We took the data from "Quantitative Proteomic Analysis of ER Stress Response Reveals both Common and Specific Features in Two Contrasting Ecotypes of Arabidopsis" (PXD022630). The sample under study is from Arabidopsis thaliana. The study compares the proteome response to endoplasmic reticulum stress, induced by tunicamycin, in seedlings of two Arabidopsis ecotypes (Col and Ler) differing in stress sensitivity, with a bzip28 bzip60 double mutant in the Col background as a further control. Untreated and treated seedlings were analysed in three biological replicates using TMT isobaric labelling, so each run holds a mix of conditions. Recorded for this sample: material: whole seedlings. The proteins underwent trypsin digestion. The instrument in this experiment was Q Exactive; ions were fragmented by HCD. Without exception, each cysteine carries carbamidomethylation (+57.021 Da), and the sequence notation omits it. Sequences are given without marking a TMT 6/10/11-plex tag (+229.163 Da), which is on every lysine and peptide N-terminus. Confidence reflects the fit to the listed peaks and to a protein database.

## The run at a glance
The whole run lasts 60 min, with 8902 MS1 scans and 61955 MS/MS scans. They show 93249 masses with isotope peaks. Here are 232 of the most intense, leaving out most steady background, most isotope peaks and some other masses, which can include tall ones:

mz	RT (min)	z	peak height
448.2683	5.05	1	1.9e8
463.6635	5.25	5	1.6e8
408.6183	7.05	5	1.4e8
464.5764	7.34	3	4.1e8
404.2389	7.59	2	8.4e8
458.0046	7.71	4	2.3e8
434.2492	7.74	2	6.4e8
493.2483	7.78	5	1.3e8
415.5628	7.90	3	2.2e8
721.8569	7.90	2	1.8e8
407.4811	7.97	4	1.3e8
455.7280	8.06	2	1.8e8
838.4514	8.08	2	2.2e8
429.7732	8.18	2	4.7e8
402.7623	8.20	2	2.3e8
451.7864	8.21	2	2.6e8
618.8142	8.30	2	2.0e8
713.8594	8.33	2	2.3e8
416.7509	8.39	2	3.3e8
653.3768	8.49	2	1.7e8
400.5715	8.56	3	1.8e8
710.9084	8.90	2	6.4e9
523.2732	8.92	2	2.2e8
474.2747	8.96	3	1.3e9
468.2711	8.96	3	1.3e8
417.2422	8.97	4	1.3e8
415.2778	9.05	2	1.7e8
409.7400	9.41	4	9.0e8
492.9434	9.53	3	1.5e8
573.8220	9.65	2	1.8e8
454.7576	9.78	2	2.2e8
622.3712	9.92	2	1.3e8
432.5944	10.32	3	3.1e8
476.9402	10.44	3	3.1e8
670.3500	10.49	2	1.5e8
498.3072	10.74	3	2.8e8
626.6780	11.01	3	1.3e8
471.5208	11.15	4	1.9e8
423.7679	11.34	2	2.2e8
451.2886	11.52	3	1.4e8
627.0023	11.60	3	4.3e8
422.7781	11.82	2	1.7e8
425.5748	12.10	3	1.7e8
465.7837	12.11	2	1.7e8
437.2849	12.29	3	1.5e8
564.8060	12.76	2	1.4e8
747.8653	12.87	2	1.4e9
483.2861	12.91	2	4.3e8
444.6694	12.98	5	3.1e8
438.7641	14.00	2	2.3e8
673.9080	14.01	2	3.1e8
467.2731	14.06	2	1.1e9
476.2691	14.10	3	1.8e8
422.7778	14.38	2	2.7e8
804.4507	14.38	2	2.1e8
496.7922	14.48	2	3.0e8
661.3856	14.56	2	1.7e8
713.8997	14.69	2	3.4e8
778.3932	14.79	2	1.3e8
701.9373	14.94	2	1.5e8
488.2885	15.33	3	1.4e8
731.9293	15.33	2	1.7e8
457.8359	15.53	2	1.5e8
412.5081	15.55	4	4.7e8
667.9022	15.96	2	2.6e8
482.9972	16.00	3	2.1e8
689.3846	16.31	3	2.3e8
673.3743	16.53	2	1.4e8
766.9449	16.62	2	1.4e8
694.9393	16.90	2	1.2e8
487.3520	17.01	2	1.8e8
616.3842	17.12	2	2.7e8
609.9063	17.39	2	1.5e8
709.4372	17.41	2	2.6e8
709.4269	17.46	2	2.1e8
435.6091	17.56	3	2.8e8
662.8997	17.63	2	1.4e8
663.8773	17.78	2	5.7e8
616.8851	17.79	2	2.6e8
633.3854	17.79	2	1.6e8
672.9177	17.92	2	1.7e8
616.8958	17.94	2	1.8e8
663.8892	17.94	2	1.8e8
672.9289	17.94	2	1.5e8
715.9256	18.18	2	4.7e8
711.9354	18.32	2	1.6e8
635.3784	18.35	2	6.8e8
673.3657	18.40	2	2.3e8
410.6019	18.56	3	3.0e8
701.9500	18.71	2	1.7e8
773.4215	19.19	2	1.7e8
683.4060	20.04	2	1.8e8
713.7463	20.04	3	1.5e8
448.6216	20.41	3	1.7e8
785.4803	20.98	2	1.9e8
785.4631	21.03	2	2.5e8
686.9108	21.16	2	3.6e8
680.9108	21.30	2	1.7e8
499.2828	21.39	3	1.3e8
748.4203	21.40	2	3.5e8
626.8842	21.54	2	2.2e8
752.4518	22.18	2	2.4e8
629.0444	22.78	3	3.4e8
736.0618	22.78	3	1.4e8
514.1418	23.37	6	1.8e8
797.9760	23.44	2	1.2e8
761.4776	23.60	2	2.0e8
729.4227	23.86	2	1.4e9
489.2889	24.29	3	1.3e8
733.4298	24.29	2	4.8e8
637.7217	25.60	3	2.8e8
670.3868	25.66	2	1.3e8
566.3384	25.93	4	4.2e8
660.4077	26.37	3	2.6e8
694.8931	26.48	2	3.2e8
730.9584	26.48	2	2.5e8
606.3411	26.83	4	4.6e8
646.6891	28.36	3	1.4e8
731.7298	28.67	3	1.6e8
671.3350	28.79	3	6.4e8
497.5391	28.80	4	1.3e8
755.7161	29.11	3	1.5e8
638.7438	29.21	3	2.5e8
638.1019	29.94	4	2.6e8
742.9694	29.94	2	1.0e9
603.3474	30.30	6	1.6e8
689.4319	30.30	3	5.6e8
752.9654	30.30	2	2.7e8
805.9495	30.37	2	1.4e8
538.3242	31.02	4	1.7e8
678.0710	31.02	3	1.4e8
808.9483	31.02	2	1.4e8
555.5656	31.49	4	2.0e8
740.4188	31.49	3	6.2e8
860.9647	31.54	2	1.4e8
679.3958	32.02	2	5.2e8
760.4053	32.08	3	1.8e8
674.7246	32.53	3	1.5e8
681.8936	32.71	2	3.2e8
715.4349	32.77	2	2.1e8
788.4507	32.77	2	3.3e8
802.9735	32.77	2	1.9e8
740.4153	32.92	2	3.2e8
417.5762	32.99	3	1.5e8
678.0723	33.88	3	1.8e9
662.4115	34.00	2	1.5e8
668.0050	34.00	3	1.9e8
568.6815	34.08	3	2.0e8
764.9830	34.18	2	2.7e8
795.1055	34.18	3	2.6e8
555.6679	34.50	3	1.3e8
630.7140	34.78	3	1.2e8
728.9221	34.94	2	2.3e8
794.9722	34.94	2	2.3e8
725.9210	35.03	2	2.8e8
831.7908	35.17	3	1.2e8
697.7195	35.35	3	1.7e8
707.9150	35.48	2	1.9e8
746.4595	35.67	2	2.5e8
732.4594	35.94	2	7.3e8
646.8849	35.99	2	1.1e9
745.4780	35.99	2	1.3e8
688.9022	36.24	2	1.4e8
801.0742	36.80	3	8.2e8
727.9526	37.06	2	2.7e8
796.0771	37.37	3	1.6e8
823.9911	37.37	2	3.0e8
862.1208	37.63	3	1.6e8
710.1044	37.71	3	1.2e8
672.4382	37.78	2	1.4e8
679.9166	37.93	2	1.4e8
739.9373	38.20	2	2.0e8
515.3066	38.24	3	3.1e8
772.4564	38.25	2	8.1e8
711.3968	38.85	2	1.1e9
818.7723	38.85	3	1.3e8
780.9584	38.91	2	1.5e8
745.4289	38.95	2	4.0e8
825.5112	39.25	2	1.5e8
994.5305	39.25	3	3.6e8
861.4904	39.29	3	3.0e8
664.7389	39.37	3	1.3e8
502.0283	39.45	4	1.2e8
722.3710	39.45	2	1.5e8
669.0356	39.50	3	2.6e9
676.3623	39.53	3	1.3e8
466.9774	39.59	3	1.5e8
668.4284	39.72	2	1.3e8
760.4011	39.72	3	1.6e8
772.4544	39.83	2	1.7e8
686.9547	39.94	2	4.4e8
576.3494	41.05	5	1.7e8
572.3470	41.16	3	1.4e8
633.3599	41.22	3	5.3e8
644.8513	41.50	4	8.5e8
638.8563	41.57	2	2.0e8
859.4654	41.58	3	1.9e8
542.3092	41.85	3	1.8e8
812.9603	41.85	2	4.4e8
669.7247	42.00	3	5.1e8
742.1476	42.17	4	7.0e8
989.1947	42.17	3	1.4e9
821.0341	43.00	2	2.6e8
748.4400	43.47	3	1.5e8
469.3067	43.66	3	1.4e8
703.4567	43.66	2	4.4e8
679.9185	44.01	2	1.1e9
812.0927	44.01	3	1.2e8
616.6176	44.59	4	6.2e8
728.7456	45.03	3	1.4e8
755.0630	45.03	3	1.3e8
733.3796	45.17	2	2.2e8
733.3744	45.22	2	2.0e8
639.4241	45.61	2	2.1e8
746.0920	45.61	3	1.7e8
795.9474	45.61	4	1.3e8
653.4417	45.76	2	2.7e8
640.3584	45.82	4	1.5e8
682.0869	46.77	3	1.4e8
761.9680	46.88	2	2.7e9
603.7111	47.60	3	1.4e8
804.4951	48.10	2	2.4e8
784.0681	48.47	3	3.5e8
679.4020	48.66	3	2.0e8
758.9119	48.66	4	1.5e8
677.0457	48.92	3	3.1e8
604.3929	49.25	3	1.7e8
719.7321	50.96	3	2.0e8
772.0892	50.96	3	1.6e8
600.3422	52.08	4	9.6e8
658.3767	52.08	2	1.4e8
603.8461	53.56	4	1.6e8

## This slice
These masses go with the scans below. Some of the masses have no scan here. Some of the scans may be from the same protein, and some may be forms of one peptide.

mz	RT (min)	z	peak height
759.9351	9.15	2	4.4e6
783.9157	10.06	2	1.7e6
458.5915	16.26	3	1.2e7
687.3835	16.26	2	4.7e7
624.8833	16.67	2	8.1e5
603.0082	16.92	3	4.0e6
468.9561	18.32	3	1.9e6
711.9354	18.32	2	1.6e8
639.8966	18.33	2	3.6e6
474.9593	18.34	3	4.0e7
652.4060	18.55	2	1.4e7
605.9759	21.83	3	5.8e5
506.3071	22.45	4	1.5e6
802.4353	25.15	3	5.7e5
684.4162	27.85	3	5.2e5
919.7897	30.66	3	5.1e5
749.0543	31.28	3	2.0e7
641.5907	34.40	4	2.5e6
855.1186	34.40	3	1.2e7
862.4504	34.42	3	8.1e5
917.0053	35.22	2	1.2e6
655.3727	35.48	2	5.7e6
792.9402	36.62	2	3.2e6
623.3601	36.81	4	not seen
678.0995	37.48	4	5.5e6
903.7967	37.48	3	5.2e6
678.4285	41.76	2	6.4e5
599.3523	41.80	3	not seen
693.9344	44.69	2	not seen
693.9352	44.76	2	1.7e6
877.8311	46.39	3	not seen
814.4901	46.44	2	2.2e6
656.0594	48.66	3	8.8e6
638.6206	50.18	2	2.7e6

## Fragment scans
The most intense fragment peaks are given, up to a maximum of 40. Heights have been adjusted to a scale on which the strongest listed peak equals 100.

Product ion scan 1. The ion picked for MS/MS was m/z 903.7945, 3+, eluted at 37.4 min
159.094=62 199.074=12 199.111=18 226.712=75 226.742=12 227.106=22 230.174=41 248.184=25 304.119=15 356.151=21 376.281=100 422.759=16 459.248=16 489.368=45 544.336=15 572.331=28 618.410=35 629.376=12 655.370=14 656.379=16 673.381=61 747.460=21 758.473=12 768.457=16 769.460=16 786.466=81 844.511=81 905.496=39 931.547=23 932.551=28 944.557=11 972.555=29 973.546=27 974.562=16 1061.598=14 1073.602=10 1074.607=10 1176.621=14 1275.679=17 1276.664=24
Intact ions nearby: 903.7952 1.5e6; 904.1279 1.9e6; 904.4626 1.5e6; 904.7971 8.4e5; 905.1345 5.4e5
ID: DNLTLWTSDMQDESPEEIK (confidence 99%)
Protein: 14-3-3-like protein GF14 phi (GRF4, P46077)
Peak labels:
159.09 → imm. W
199.11 → int(PE-CO)
227.11 → int(PE)
230.17 → tag ion
304.12 → int(TSD)
356.15 → int(PEE)
376.28 → y1
422.76 → y5 2+
459.25 → b2
489.37 → y2
544.34 → a3
572.33 → b3
618.41 → y3
655.37 → b4-H2O
673.38 → b4
747.46 → y4
758.47 → a5
768.46 → b5-H2O
786.47 → b5
844.51 → y5
931.55 → y6
944.56 → a6
972.56 → b6
973.55 → b6 M+1
974.56 → b6 M+2
1073.60 → b7
1074.61 → b7 M+1
1275.68 → b9
1276.66 → b9 M+1

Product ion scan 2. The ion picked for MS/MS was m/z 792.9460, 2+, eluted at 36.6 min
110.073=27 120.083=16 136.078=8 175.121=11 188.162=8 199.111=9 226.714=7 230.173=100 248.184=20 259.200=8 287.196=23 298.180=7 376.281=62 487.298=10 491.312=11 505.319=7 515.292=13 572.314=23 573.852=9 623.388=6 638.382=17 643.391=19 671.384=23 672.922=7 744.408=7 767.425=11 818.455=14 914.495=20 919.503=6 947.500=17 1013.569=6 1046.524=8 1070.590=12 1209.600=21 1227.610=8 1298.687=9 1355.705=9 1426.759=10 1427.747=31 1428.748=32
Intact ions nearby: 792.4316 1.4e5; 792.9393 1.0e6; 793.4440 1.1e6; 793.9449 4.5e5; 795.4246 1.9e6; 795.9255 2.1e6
ID: GPMGVFEFDK (confidence 99%)
Protein: Phosphoglycerate kinase 3, cytosolic (PGK3, Q9SAJ4)
Peak labels:
120.08 → imm. F
230.17 → tag ion
259.20 → a1
287.20 → b1
376.28 → y1
487.30 → a3
491.31 → y2
515.29 → b3
572.31 → b4
638.38 → y3
643.39 → a5
671.38 → b5
767.43 → y4
818.46 → b6
914.50 → y5
919.50 → a7
947.50 → b7
1013.57 → y6
1070.59 → y7
1209.60 → b9
1298.69 → y9

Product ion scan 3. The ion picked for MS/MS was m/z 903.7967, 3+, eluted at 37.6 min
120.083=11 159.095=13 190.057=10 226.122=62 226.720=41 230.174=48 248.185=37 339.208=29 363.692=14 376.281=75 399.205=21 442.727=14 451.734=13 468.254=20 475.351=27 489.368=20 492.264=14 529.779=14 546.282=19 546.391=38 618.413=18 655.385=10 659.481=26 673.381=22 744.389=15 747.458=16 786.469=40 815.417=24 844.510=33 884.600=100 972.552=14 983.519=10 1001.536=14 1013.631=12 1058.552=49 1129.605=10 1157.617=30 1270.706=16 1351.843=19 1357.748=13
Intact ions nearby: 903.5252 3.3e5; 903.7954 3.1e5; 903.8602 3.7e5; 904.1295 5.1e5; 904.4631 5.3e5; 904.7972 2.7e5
Same precursor as scan 1 and at about the same time. Recurring here: scan 1's b4, b5, b6, y1, y2, y3, y4 and y5.
ID: DNLTLWTSDMQDESPEEIK (confidence 90%)
Protein: 14-3-3-like protein GF14 phi (GRF4, P46077)
Peak labels:
159.10 → imm. W
230.17 → tag ion
376.28 → y1
489.37 → y2
618.41 → y3
673.38 → b4
747.46 → y4
786.47 → b5
844.51 → y5
972.55 → b6
1157.62 → y8-H2O

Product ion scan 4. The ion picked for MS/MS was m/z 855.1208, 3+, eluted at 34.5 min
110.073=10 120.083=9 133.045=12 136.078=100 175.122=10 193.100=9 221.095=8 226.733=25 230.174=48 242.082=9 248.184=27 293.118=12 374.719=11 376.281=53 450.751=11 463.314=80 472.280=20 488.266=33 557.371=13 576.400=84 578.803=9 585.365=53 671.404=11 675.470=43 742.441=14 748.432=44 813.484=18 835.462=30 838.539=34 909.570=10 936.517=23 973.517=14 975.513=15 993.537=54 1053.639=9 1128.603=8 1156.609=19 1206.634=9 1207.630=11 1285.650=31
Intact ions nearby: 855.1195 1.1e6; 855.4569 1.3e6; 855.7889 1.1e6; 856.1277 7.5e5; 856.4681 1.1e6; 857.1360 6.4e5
ID: AQLEAACPSTVSCADIVTLATR (confidence 90%)
Protein: Peroxidase 57 (PER57, Q43729)
Peak labels:
133.05 → imm. C(cam)
175.12 → y1
230.17 → tag ion
671.40 → b4
742.44 → b5
813.48 → b6
973.52 → b7
1206.63 → y11
1207.63 → y11 M+1

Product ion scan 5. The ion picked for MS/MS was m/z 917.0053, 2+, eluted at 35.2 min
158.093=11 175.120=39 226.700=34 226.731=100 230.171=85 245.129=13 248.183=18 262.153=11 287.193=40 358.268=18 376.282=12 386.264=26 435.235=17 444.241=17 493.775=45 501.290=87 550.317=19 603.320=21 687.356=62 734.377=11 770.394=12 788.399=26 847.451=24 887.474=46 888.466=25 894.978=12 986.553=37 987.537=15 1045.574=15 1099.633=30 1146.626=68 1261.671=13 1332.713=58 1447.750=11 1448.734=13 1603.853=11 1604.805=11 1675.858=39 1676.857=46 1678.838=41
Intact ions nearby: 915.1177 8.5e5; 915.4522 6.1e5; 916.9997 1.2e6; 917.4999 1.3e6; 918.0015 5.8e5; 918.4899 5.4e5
ID: GVDADTVVLMAAQASR (confidence 99%)
Protein: ATPase 11, plasma membrane-type (AHA11, Q9LV11)
Peak labels:
158.09 → y1-NH3
175.12 → y1
230.17 → tag ion
245.13 → y2-NH3
262.15 → y2
287.19 → b1
358.27 → a2
386.26 → b2
501.29 → b3
603.32 → y6
687.36 → b5
734.38 → y7
770.39 → b6-H2O
788.40 → b6
847.45 → y8
887.47 → b7
888.47 → b7 M+1
986.55 → b8
1045.57 → y10
1099.63 → b9
1146.63 → y11
1261.67 → y12
1332.71 → y13
1447.75 → y14
1448.73 → y14 M+1

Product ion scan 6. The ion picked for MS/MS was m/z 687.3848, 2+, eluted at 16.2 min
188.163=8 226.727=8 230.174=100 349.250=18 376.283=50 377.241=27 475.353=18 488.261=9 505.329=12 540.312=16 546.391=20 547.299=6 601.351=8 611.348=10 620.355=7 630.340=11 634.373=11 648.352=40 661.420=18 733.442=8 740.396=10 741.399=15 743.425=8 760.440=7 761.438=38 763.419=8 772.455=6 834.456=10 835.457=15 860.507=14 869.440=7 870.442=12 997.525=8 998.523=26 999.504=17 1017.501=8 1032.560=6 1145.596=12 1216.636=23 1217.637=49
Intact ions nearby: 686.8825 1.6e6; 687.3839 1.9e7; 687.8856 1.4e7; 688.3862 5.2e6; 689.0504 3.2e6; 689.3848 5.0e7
ID: FYAEEEK (confidence 99%)
Protein: Phosphoglycerate kinase 3, cytosolic (PGK3, Q9SAJ4)
Peak labels:
230.17 → tag ion
349.25 → a1
376.28 → y1
377.24 → b1
505.33 → y2
540.31 → b2
611.35 → b3
634.37 → y3
740.40 → b4
763.42 → y4
834.46 → y5
869.44 → b5
997.53 → y6

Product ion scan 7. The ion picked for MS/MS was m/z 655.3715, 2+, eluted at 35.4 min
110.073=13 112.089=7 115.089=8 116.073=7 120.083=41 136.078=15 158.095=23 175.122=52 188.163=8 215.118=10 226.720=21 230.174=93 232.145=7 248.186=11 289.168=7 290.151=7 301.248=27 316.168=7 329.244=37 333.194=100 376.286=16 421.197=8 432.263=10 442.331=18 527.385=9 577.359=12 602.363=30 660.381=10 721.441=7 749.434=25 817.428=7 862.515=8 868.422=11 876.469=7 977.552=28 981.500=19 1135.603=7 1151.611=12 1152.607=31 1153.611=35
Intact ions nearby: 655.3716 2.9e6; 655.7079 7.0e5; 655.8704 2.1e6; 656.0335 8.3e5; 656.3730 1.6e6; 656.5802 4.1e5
ID: VLCFLDTGR (confidence 99%)
Protein: DExH-box ATP-dependent RNA helicase DExH10 (HEN2, Q9ZVW2)
Peak labels:
112.09 → imm. R-NH3
120.08 → imm. F
158.10 → y1-NH3
175.12 → y1
215.12 → y2-NH3
230.17 → tag ion
232.15 → y2
301.25 → a1
316.17 → y3-NH3
329.24 → b1
333.19 → y3
421.20 → int(LCF)
442.33 → b2
602.36 → b3
721.44 → a4
749.43 → b4
862.52 → b5
868.42 → y7
977.55 → b6
981.50 → y8

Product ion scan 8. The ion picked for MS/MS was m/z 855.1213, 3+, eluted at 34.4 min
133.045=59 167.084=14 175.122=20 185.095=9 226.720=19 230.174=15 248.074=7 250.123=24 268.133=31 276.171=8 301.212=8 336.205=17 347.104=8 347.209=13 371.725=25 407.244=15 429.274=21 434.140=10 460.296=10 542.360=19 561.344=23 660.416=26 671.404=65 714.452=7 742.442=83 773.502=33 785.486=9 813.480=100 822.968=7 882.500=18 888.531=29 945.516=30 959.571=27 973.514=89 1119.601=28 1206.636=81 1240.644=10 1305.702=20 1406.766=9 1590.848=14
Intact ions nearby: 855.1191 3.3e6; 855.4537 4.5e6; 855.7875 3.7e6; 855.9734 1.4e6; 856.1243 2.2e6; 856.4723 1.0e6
Same precursor as scan 4 and at about the same time. Shared peaks include scan 4's b4, b5, b6, b7, y1 and y11.
ID: AQLEAACPSTVSCADIVTLATR (confidence 99%)
Protein: Peroxidase 57 (PER57, Q43729)
Peak labels:
133.05 → imm. C(cam)
167.08 → int(PS-H2O)
175.12 → y1
185.10 → int(PS)
230.17 → tag ion
248.07 → int(SC)
276.17 → y2
301.21 → b1
347.10 → int(CAD)
347.21 → y3
429.27 → b2
434.14 → int(SCAD)
460.30 → y4
542.36 → b3
561.34 → y5
660.42 → y6
671.40 → b4
714.45 → a5
742.44 → b5
773.50 → y7
785.49 → a6
813.48 → b6
888.53 → y8
945.52 → a7
959.57 → y9
973.51 → b7
1119.60 → y10
1206.64 → y11
1240.64 → b10-H2O
1305.70 → y12
1406.77 → y13
1590.85 → y15

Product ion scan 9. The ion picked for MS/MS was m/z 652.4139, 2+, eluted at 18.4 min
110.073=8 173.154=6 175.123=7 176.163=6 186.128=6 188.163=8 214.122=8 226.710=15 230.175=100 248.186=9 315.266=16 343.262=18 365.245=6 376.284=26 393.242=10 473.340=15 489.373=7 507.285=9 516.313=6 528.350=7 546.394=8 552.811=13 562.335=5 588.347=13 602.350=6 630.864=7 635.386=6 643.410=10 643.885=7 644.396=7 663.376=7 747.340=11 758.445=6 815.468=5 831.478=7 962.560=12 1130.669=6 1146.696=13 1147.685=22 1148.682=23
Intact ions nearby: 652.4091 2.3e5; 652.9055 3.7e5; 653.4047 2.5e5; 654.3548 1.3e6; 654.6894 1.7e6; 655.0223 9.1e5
ID: SVLNDGLK (confidence 90%)
Protein: Small ribosomal subunit protein uS8x (RPS15AD, Q9LX88) (or a close relative)
Peak labels:
230.18 → tag ion
376.28 → y1
489.37 → y2
546.39 → y3
643.41 → b4
644.40 → y4-NH3
758.45 → b5
815.47 → b6

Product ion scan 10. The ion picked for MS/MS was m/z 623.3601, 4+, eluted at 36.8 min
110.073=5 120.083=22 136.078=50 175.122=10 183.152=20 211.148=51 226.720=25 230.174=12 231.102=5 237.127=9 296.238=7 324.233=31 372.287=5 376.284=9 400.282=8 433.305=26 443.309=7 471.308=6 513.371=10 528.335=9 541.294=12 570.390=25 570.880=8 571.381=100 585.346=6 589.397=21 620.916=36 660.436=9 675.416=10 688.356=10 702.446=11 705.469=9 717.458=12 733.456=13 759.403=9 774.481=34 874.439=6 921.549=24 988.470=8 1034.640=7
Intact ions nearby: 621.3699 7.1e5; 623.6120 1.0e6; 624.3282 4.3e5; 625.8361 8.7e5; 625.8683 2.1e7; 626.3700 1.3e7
ID: KLAALADVYVNDAFGTAHR (confidence 99%)
Protein: Phosphoglycerate kinase 3, cytosolic (PGK3, Q9SAJ4)
Peak labels:
110.07 → imm. H
120.08 → imm. F
136.08 → imm. Y
175.12 → y1
230.17 → tag ion
541.29 → y5
571.38 → b7 2+
620.92 → b8 2+
702.45 → b9 2+
759.40 → y7
874.44 → y8
988.47 → y9

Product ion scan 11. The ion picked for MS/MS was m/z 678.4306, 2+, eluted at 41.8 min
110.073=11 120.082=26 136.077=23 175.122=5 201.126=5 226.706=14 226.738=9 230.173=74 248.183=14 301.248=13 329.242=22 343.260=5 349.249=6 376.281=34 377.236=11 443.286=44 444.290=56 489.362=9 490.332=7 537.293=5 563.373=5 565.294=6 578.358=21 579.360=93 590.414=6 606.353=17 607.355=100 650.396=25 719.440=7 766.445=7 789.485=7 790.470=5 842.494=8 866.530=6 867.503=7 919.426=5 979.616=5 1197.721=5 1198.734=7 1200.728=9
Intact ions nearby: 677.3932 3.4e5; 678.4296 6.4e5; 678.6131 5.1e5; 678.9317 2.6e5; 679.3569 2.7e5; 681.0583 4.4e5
ID: FLFETLK (confidence 99%)
Protein: THO complex subunit 2 (THO2, F4IAT2)
Peak labels:
120.08 → imm. F
230.17 → tag ion
349.25 → a1
376.28 → y1
377.24 → b1
489.36 → y2
490.33 → b2
590.41 → y3
766.45 → b4
866.53 → y5
867.50 → b5
979.62 → y6

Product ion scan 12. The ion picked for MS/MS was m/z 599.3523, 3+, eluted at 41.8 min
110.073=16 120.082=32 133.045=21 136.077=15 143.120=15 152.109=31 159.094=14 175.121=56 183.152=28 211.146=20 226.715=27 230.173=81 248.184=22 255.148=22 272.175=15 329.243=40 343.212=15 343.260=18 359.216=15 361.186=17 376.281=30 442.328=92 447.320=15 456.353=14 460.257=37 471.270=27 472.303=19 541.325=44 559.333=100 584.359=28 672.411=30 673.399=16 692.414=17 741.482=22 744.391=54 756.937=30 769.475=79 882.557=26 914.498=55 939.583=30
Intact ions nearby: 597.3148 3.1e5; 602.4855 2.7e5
ID: EISPLLGLCIQAPR (confidence 99%)
Protein: Myosin-17 (XI-K, F4K5J1) (or a close relative)
Peak labels:
133.05 → imm. C(cam)
175.12 → y1
183.15 → int(PL-CO)
211.15 → int(PL)
230.17 → tag ion
255.15 → y2-NH3
272.18 → y2
343.21 → y3
359.22 → b1
471.27 → y4
472.30 → b2
541.33 → b3-H2O
559.33 → b3
584.36 → y5
741.48 → a5
744.39 → y6
769.48 → b5
882.56 → b6
914.50 → y8
939.58 → b7

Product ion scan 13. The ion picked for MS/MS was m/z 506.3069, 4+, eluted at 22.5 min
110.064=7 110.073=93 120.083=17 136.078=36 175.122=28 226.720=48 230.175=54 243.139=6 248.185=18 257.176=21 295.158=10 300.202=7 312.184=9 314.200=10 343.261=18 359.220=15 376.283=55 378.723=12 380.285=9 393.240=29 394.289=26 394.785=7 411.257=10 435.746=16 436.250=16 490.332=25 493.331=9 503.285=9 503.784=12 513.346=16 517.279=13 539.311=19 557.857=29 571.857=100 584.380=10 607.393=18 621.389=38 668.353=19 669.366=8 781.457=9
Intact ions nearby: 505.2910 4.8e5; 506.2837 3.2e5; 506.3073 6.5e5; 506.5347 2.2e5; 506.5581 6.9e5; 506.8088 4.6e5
ID: LSKPEEVLEQVHR (confidence 99%)
Protein: La protein 2 (LA2, Q0V7U7)
Peak labels:
110.07 → imm. H
175.12 → y1
230.18 → tag ion
243.14 → int(LE)
295.16 → y2-NH3
312.18 → y2
343.26 → b1
393.24 → y3-H2O
394.29 → b3 2+
394.79 → b3 2+ M+1
411.26 → y3
539.31 → y4
571.86 → b6 2+
584.38 → int(KPE)
621.39 → b7 2+
668.35 → y5
669.37 → y5 M+1
781.46 → y6

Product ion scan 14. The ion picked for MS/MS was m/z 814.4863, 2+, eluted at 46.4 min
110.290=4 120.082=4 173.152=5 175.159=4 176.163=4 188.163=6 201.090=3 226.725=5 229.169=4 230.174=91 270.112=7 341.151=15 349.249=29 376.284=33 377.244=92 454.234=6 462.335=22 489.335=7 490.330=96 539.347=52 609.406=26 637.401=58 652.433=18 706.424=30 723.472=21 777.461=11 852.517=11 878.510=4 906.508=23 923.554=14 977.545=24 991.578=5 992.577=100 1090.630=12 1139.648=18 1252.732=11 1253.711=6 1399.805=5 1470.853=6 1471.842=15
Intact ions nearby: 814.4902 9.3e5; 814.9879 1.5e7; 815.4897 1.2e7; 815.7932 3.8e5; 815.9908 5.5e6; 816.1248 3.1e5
ID: LRHSEASLEK (confidence 75%)
Protein: THO complex subunit 2 (THO2, F4IAT2), if the peptide is right
Peak labels:
230.17 → tag ion
376.28 → y1
723.47 → b4
852.52 → b5
923.55 → b6
992.58 → y7
1252.73 → b9

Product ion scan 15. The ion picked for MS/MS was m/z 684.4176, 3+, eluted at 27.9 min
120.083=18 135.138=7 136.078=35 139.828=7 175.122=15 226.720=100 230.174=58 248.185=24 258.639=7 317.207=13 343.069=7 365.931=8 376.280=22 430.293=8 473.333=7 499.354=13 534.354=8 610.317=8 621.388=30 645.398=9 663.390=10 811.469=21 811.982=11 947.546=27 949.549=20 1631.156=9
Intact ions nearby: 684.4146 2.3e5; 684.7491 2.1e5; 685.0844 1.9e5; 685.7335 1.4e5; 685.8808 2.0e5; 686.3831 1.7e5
ID: SLPLKEDFEASK (confidence 95%)
Protein: THO complex subunit 2 (THO2, F4IAT2)
Peak labels:
120.08 → imm. F
230.17 → tag ion
317.21 → b1
376.28 → y1
430.29 → b2
499.35 → b5 2+
534.35 → y3
621.39 → b7 2+
663.39 → y4
811.47 → y10 2+
811.98 → y10 2+ M+1

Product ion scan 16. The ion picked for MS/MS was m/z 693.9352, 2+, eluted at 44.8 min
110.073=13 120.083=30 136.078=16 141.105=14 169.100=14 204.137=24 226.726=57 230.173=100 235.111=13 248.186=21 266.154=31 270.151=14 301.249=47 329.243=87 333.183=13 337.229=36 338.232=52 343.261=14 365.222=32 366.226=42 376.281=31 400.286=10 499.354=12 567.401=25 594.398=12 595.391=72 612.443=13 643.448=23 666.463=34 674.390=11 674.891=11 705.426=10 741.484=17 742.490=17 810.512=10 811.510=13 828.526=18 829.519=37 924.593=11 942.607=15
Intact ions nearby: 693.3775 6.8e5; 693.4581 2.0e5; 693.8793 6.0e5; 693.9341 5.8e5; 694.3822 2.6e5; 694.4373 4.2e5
ID: IGVIESLLNTV (confidence 90%)
Protein: Phosphoglycerate kinase 3, cytosolic (PGK3, Q9SAJ4)
Peak labels:
230.17 → tag ion
333.18 → y3
343.26 → b1
400.29 → b2
499.35 → b3
612.44 → b4
741.48 → b5
810.51 → b6-H2O
828.53 → b6

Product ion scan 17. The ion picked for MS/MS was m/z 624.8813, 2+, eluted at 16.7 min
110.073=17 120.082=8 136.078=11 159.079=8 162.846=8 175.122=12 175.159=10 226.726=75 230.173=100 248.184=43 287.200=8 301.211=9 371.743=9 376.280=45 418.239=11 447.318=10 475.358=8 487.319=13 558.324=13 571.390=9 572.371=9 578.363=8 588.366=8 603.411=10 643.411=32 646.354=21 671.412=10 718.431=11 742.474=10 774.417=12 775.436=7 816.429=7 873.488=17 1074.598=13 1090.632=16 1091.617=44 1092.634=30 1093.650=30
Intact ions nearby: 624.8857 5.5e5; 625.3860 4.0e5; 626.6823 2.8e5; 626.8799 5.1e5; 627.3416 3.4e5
ID: GMIDQVK (confidence 95%)
Protein: Large ribosomal subunit protein uL30m (At5g55140, A0A178U792)
Peak labels:
230.17 → tag ion
287.20 → b1
376.28 → y1
418.24 → b2
475.36 → y2
603.41 → y3
646.35 → b4
718.43 → y4
774.42 → b5
873.49 → b6

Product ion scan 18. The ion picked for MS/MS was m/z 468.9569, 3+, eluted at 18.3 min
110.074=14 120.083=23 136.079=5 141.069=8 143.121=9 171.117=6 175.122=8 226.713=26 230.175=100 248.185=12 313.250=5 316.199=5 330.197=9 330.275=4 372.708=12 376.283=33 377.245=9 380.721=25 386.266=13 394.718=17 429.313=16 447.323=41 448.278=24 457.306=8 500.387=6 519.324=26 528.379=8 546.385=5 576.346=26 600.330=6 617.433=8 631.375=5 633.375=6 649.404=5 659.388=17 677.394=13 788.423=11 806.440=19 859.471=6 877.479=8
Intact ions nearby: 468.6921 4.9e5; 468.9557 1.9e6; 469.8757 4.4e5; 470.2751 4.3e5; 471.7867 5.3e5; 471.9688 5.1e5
ID: no confident match

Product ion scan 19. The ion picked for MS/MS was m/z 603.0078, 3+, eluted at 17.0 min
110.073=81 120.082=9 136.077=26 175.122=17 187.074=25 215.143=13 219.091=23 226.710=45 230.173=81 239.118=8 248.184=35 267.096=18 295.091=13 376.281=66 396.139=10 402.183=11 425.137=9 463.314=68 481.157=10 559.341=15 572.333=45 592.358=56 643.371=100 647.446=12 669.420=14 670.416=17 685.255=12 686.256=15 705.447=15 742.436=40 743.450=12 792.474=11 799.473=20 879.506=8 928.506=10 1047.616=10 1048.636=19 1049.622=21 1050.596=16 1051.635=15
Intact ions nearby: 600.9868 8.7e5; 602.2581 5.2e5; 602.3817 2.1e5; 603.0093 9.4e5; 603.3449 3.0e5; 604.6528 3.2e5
ID: AAAEAVGESSLESK (confidence 99%)
Protein: DExH-box ATP-dependent RNA helicase DExH10 (HEN2, Q9ZVW2)
Peak labels:
187.07 → int(GE)
230.17 → tag ion
376.28 → y1
463.31 → y2
572.33 → b4
592.36 → y3
643.37 → b5
705.45 → y4
742.44 → b6
743.45 → b6 M+1
792.47 → y5
799.47 → b7
879.51 → y6
928.51 → b8

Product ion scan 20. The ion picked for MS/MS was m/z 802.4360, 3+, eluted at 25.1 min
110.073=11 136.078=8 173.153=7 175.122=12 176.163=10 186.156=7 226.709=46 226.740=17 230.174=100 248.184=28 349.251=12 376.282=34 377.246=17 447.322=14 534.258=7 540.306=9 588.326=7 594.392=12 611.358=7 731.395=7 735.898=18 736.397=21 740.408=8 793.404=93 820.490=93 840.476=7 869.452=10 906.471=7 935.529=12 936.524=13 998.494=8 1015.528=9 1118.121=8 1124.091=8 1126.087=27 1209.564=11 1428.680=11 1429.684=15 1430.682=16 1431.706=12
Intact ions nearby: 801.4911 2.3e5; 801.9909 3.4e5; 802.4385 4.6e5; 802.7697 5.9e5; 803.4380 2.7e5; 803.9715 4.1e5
Relative to scan 6, the neutral mass is about 1031.53 Da heavier. Recurring here: that scan's b1, b2, b3, b4, b5 and y1.
ID: FYAEEEKN(deam)DPEFAK (confidence 99%)
Protein: Phosphoglycerate kinase 3, cytosolic (PGK3, Q9SAJ4)
Peak labels:
136.08 → imm. Y
230.17 → tag ion
349.25 → a1
376.28 → y1
377.25 → b1
447.32 → y2
540.31 → b2
588.33 → int(KN(deam)D)
594.39 → y3
611.36 → b3
731.40 → int(EEKN(deam))
735.90 → b8 2+
736.40 → b8 2+ M+1
740.41 → b4
793.40 → b9 2+
820.49 → y5
869.45 → b5
906.47 → b11 2+
935.53 → y6
936.52 → y6 M+1
998.49 → b6
1015.53 → b13 2+

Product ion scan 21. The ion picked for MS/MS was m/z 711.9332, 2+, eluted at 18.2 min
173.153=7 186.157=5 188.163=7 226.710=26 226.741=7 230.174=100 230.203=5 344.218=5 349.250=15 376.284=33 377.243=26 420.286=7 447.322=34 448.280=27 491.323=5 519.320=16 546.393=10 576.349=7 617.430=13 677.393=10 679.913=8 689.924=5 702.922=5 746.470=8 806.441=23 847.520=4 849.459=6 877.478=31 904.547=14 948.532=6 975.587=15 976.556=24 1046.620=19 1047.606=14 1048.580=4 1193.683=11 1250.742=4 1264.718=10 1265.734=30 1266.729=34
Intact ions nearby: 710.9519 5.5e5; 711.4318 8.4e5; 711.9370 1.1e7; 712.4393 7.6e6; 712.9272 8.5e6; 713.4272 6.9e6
ID: FAAGTEAVAK (confidence 99%)
Protein: Phosphoglycerate kinase 3, cytosolic (PGK3, Q9SAJ4)
Peak labels:
230.17 → tag ion
349.25 → a1
376.28 → y1
377.24 → b1
420.29 → a2
447.32 → y2
448.28 → b2
491.32 → a3
519.32 → b3
546.39 → y3
576.35 → b4
617.43 → y4
677.39 → b5
702.92 → parent-H2O 2+
746.47 → y5
806.44 → b6
847.52 → y6
877.48 → b7
904.55 → y7
975.59 → y8
976.56 → b8
1046.62 → y9
1047.61 → b9

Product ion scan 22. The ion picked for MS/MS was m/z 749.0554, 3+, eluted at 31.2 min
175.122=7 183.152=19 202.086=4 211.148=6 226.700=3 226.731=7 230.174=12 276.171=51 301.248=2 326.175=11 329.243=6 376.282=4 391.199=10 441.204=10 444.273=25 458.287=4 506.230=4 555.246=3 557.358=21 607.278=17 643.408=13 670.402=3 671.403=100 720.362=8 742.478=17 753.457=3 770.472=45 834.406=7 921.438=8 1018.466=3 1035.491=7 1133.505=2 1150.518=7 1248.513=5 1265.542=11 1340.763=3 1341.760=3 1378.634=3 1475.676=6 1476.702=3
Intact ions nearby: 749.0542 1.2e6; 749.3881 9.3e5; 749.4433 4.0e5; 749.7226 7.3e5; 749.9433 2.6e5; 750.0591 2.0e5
ID: VDLNVPLDDNSNITDDTR (confidence 99%)
Protein: Phosphoglycerate kinase 3, cytosolic (PGK3, Q9SAJ4)
Peak labels:
175.12 → y1
183.15 → int(PL-CO)
202.09 → int(NS)
211.15 → int(PL)
230.17 → tag ion
276.17 → y2
301.25 → a1
326.18 → int(PLD)
329.24 → b1
391.20 → y3
441.20 → int(PLDD)
444.27 → b2
506.23 → y4
555.25 → int(PLDDN)
557.36 → b3
607.28 → y5
643.41 → a4
671.40 → b4
720.36 → y6
742.48 → a5
770.47 → b5
834.41 → y7
921.44 → y8
1018.47 → y9-NH3
1035.49 → y9
1150.52 → y10
1248.51 → y11-NH3
1265.54 → y11
1378.63 → y12
1475.68 → y13
1476.70 → y13 M+1

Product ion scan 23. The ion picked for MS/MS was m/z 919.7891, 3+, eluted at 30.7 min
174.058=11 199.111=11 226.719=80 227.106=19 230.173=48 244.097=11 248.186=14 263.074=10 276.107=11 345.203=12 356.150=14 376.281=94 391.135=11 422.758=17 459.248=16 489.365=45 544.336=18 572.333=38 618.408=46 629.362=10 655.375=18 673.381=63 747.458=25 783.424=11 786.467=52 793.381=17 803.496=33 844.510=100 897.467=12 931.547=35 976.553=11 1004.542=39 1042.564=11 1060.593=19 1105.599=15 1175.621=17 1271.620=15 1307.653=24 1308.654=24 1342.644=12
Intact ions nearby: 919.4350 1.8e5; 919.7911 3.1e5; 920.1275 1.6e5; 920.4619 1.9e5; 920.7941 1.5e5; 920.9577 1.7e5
Against scan 3, this peptide measures about 47.98 Da heavier. Shared peaks include scan 3's b4, b5, y1, y2, y3, y4 and y5.
ID: DNLTLW(diox)TSDM(ox)QDESPEEIK (confidence 90%)
Protein: 14-3-3-like protein GF14 phi (GRF4, P46077)
Peak labels:
199.11 → int(PE-CO)
227.11 → int(PE)
230.17 → tag ion
244.10 → int(QD)
263.07 → int(DM(ox))
276.11 → int(M(ox)Q)
345.20 → b1
356.15 → int(PEE)
376.28 → y1
391.14 → int(DM(ox)Q)
422.76 → y5 2+
459.25 → b2
489.37 → y2
544.34 → a3
572.33 → b3
618.41 → y3
655.38 → b4-H2O
673.38 → b4
747.46 → y4
786.47 → b5
844.51 → y5
931.55 → y6
976.55 → a6
1004.54 → b6
1060.59 → y7
1105.60 → b7
1175.62 → y8
1307.65 → b9
1308.65 → b9 M+1

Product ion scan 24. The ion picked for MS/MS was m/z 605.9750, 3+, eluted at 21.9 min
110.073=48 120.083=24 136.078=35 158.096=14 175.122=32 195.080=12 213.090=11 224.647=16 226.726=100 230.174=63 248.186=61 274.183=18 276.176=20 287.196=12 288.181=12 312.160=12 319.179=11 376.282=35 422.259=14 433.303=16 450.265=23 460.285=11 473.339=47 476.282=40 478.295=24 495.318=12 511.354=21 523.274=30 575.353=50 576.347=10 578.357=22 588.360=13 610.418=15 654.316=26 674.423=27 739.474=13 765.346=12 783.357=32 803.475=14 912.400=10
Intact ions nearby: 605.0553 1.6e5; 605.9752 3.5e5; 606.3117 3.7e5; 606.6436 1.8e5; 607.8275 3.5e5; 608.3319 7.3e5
ID: M(ox)VVVETEEMYNAR (confidence 99%)
Protein: Large ribosomal subunit protein uL30m (At5g55140, A0A178U792)
Peak labels:
136.08 → imm. Y
158.10 → y1-NH3
175.12 → y1
230.17 → tag ion
476.28 → b2
511.35 → b3-CH4SO
523.27 → y4
575.35 → b3
576.35 → b3 M+1
610.42 → b4-CH4SO
654.32 → y5
674.42 → b4
739.47 → b5-CH4SO
765.35 → y6-H2O
783.36 → y6
803.48 → b5
912.40 → y7

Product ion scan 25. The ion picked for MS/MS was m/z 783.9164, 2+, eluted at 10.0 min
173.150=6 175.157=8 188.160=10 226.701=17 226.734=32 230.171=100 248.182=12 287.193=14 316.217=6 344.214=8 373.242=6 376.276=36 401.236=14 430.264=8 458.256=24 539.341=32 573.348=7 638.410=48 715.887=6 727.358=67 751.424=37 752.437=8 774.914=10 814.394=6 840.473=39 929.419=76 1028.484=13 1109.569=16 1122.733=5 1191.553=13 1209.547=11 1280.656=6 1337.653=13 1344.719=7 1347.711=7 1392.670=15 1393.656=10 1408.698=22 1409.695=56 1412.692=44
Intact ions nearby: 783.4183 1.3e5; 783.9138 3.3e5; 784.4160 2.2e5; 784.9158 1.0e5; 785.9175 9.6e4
ID: GGGGPGDSDVYK (confidence 99%)
Protein: DExH-box ATP-dependent RNA helicase DExH10 (HEN2, Q9ZVW2)
Peak labels:
230.17 → tag ion
287.19 → b1
316.22 → a2
344.21 → b2
373.24 → a3
376.28 → y1
401.24 → b3
430.26 → a4
458.26 → b4
539.34 → y2
638.41 → y3
727.36 → b7
774.91 → parent-H2O 2+
814.39 → b8
840.47 → y5
929.42 → b9
1028.48 → b10
1109.57 → y8
1191.55 → b11

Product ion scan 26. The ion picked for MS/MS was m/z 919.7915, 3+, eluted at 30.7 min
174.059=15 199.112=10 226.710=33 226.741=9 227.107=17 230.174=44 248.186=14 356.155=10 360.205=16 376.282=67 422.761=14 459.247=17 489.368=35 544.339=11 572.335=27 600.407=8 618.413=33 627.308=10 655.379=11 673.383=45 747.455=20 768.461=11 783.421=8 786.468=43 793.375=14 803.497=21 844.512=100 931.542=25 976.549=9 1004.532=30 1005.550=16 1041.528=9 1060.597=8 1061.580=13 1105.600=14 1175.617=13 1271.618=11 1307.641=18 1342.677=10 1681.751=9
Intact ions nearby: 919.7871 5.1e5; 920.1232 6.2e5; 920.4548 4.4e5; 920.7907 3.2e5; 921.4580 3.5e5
Same precursor as scan 23 and at about the same time. Shared peaks include scan 23's y2, y3, y4, y5, y5 2+, y6, y7 and y8.
ID: DNLTLW(diox)TSDM(ox)QDESPEEIK (confidence 90%)
Protein: 14-3-3-like protein GF14 phi (GRF4, P46077)
Peak labels:
199.11 → int(PE-CO)
227.11 → int(PE)
230.17 → tag ion
356.16 → int(PEE)
376.28 → y1
422.76 → y5 2+
459.25 → b2
489.37 → y2
544.34 → a3
572.34 → b3
600.41 → y3-H2O
618.41 → y3
655.38 → b4-H2O
673.38 → b4
747.46 → y4
768.46 → b5-H2O
786.47 → b5
844.51 → y5
931.54 → y6
976.55 → a6
1004.53 → b6
1005.55 → b6 M+1
1060.60 → y7
1105.60 → b7
1175.62 → y8
1307.64 → b9

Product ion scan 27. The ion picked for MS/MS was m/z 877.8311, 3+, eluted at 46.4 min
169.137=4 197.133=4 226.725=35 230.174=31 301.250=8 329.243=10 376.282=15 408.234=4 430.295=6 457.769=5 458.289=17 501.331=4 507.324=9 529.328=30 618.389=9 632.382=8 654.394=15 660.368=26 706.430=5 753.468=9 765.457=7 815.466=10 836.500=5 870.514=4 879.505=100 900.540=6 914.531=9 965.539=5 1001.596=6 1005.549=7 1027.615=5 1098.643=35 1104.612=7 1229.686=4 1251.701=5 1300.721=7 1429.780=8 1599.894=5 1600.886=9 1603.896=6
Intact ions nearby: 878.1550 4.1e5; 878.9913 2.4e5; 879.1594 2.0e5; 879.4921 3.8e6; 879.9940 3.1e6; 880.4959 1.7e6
ID: TVEQQVLESNPVLEAFGNAK (confidence 90%)
Protein: Myosin-17 (XI-K, F4K5J1) (or a close relative)
Peak labels:
230.17 → tag ion
376.28 → y1
430.30 → b2
618.39 → y4
765.46 → y5
815.47 → b5
836.50 → y6
914.53 → b6
965.54 → y7
1027.62 → b7

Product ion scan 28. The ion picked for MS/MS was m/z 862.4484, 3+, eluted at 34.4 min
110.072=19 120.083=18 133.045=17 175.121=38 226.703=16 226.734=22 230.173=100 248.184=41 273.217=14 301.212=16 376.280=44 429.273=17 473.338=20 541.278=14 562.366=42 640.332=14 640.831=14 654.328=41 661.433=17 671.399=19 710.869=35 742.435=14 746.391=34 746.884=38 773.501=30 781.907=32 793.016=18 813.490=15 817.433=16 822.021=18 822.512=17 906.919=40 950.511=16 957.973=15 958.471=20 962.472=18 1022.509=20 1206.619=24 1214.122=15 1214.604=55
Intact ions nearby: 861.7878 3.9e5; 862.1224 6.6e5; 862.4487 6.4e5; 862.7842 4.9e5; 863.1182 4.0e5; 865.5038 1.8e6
ID: AQLEAACPSTVSCADIVTLATR and a sodium ion in place of a proton (+21.982 Da), position not fixed by the fragments (confidence 40%)
Protein: Peroxidase 57 (PER57, Q43729), if the peptide is right
Peak labels:
133.05 → imm. C(cam)
175.12 → y1
230.17 → tag ion
273.22 → a1
301.21 → b1
429.27 → b2
671.40 → b4
742.44 → b5
773.50 → y7
813.49 → b6
957.97 → y18 2+
958.47 → y18 2+ M+1
1022.51 → y19 2+

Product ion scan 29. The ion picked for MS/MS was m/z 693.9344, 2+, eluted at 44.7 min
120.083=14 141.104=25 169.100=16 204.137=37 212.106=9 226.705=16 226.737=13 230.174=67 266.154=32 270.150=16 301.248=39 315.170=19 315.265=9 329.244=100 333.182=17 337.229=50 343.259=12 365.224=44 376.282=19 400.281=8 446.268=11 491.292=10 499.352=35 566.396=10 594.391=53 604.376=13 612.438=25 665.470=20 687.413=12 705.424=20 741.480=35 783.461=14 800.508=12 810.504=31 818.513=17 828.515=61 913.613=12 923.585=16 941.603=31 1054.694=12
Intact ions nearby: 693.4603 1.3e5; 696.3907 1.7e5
Same precursor as scan 16 and at about the same time. The peaks in common include scan 16's b1, b2, b3, b4, b5, b6 and y3.
ID: IGVIESLLNTV (confidence 99%)
Protein: Phosphoglycerate kinase 3, cytosolic (PGK3, Q9SAJ4)
Peak labels:
230.17 → tag ion
315.17 → y3-H2O
315.27 → a1
333.18 → y3
343.26 → b1
400.28 → b2
446.27 → y4
499.35 → b3
612.44 → b4
741.48 → b5
810.50 → b6-H2O
828.52 → b6
913.61 → a7
923.59 → b7-H2O
941.60 → b7
1054.69 → b8

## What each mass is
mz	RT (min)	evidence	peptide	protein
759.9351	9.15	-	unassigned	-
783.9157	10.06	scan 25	GGGGPGDSDVYK	HEN2
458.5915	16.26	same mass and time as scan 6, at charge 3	FYAEEEK	PGK3
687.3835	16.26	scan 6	FYAEEEK	PGK3
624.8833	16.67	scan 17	GMIDQVK	Large ribosomal subunit protein uL30m (A0A178U792)
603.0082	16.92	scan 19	AAAEAVGESSLESK	HEN2
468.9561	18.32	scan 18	unassigned	-
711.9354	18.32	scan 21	FAAGTEAVAK	PGK3
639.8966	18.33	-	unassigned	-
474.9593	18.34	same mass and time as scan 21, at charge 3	FAAGTEAVAK	PGK3
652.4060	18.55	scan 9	SVLNDGLK	RPS15AD (or a close relative)
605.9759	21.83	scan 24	M(ox)VVVETEEMYNAR	Large ribosomal subunit protein uL30m (A0A178U792)
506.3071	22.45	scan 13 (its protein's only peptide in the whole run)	LSKPEEVLEQVHR	LA2 (rests on one peptide)
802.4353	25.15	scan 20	FYAEEEKN(deam)DPEFAK	PGK3
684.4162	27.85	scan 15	SLPLKEDFEASK	THO2
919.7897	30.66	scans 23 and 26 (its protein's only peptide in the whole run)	DNLTLW(diox)TSDM(ox)QDESPEEIK	GRF4 (rests on one peptide)
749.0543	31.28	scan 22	VDLNVPLDDNSNITDDTR	PGK3
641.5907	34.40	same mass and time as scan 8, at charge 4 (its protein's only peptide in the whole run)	AQLEAACPSTVSCADIVTLATR	PER57 (rests on one peptide)
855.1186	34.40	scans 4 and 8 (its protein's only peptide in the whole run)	AQLEAACPSTVSCADIVTLATR	PER57 (rests on one peptide)
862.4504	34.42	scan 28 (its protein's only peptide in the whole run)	AQLEAACPSTVSCADIVTLATR + a sodium ion in place of a proton (+21.982 Da) (site open) (only a guess)	PER57, if the peptide is right (rests on one peptide)
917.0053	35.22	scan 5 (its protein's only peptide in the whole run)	GVDADTVVLMAAQASR	AHA11 (rests on one peptide)
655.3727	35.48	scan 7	VLCFLDTGR	HEN2
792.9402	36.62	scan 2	GPMGVFEFDK	PGK3
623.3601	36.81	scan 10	KLAALADVYVNDAFGTAHR	PGK3
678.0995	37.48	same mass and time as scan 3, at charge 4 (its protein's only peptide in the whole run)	DNLTLWTSDMQDESPEEIK	GRF4 (rests on one peptide)
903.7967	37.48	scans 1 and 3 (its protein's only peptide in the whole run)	DNLTLWTSDMQDESPEEIK	GRF4 (rests on one peptide)
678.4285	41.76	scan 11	FLFETLK	THO2
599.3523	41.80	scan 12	EISPLLGLCIQAPR	XI-K (or a close relative)
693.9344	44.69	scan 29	IGVIESLLNTV	PGK3
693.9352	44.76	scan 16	IGVIESLLNTV	PGK3
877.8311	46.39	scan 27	TVEQQVLESNPVLEAFGNAK	XI-K (or a close relative)
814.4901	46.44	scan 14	LRHSEASLEK (uncertain)	THO2, if the peptide is right
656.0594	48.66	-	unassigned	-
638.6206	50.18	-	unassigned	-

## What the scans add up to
- Scans 2, 6, 10, 16, 20, 21, 22 and 29: 7 peptides of Phosphoglycerate kinase 3, cytosolic (PGK3, Q9SAJ4). These scans cover residues 24-41, 123-155, 207-217 and 322-341 of its 401 residues.
- Scans 7, 19 and 25: 3 peptides of DExH-box ATP-dependent RNA helicase DExH10 (HEN2, Q9ZVW2). These scans cover residues 315-326, 602-610 and 962-975 of its 995 residues.
- Scans 11 and 15: 2 peptides of THO complex subunit 2 (THO2, F4IAT2). These scans cover residues 1084-1090 and 1696-1707 of its 1823 residues. Scan 14 may belong here too.
- Scans 12 and 27: 2 peptides of Myosin-17 (XI-K, F4K5J1). These scans cover residues 186-205 and 1281-1294 of its 1531 residues. Each could also come from a close relative.
- Scans 17 and 24: 2 peptides of Large ribosomal subunit protein uL30m (At5g55140, A0A178U792). These scans cover residues 60-66 and 68-80 of its 109 residues.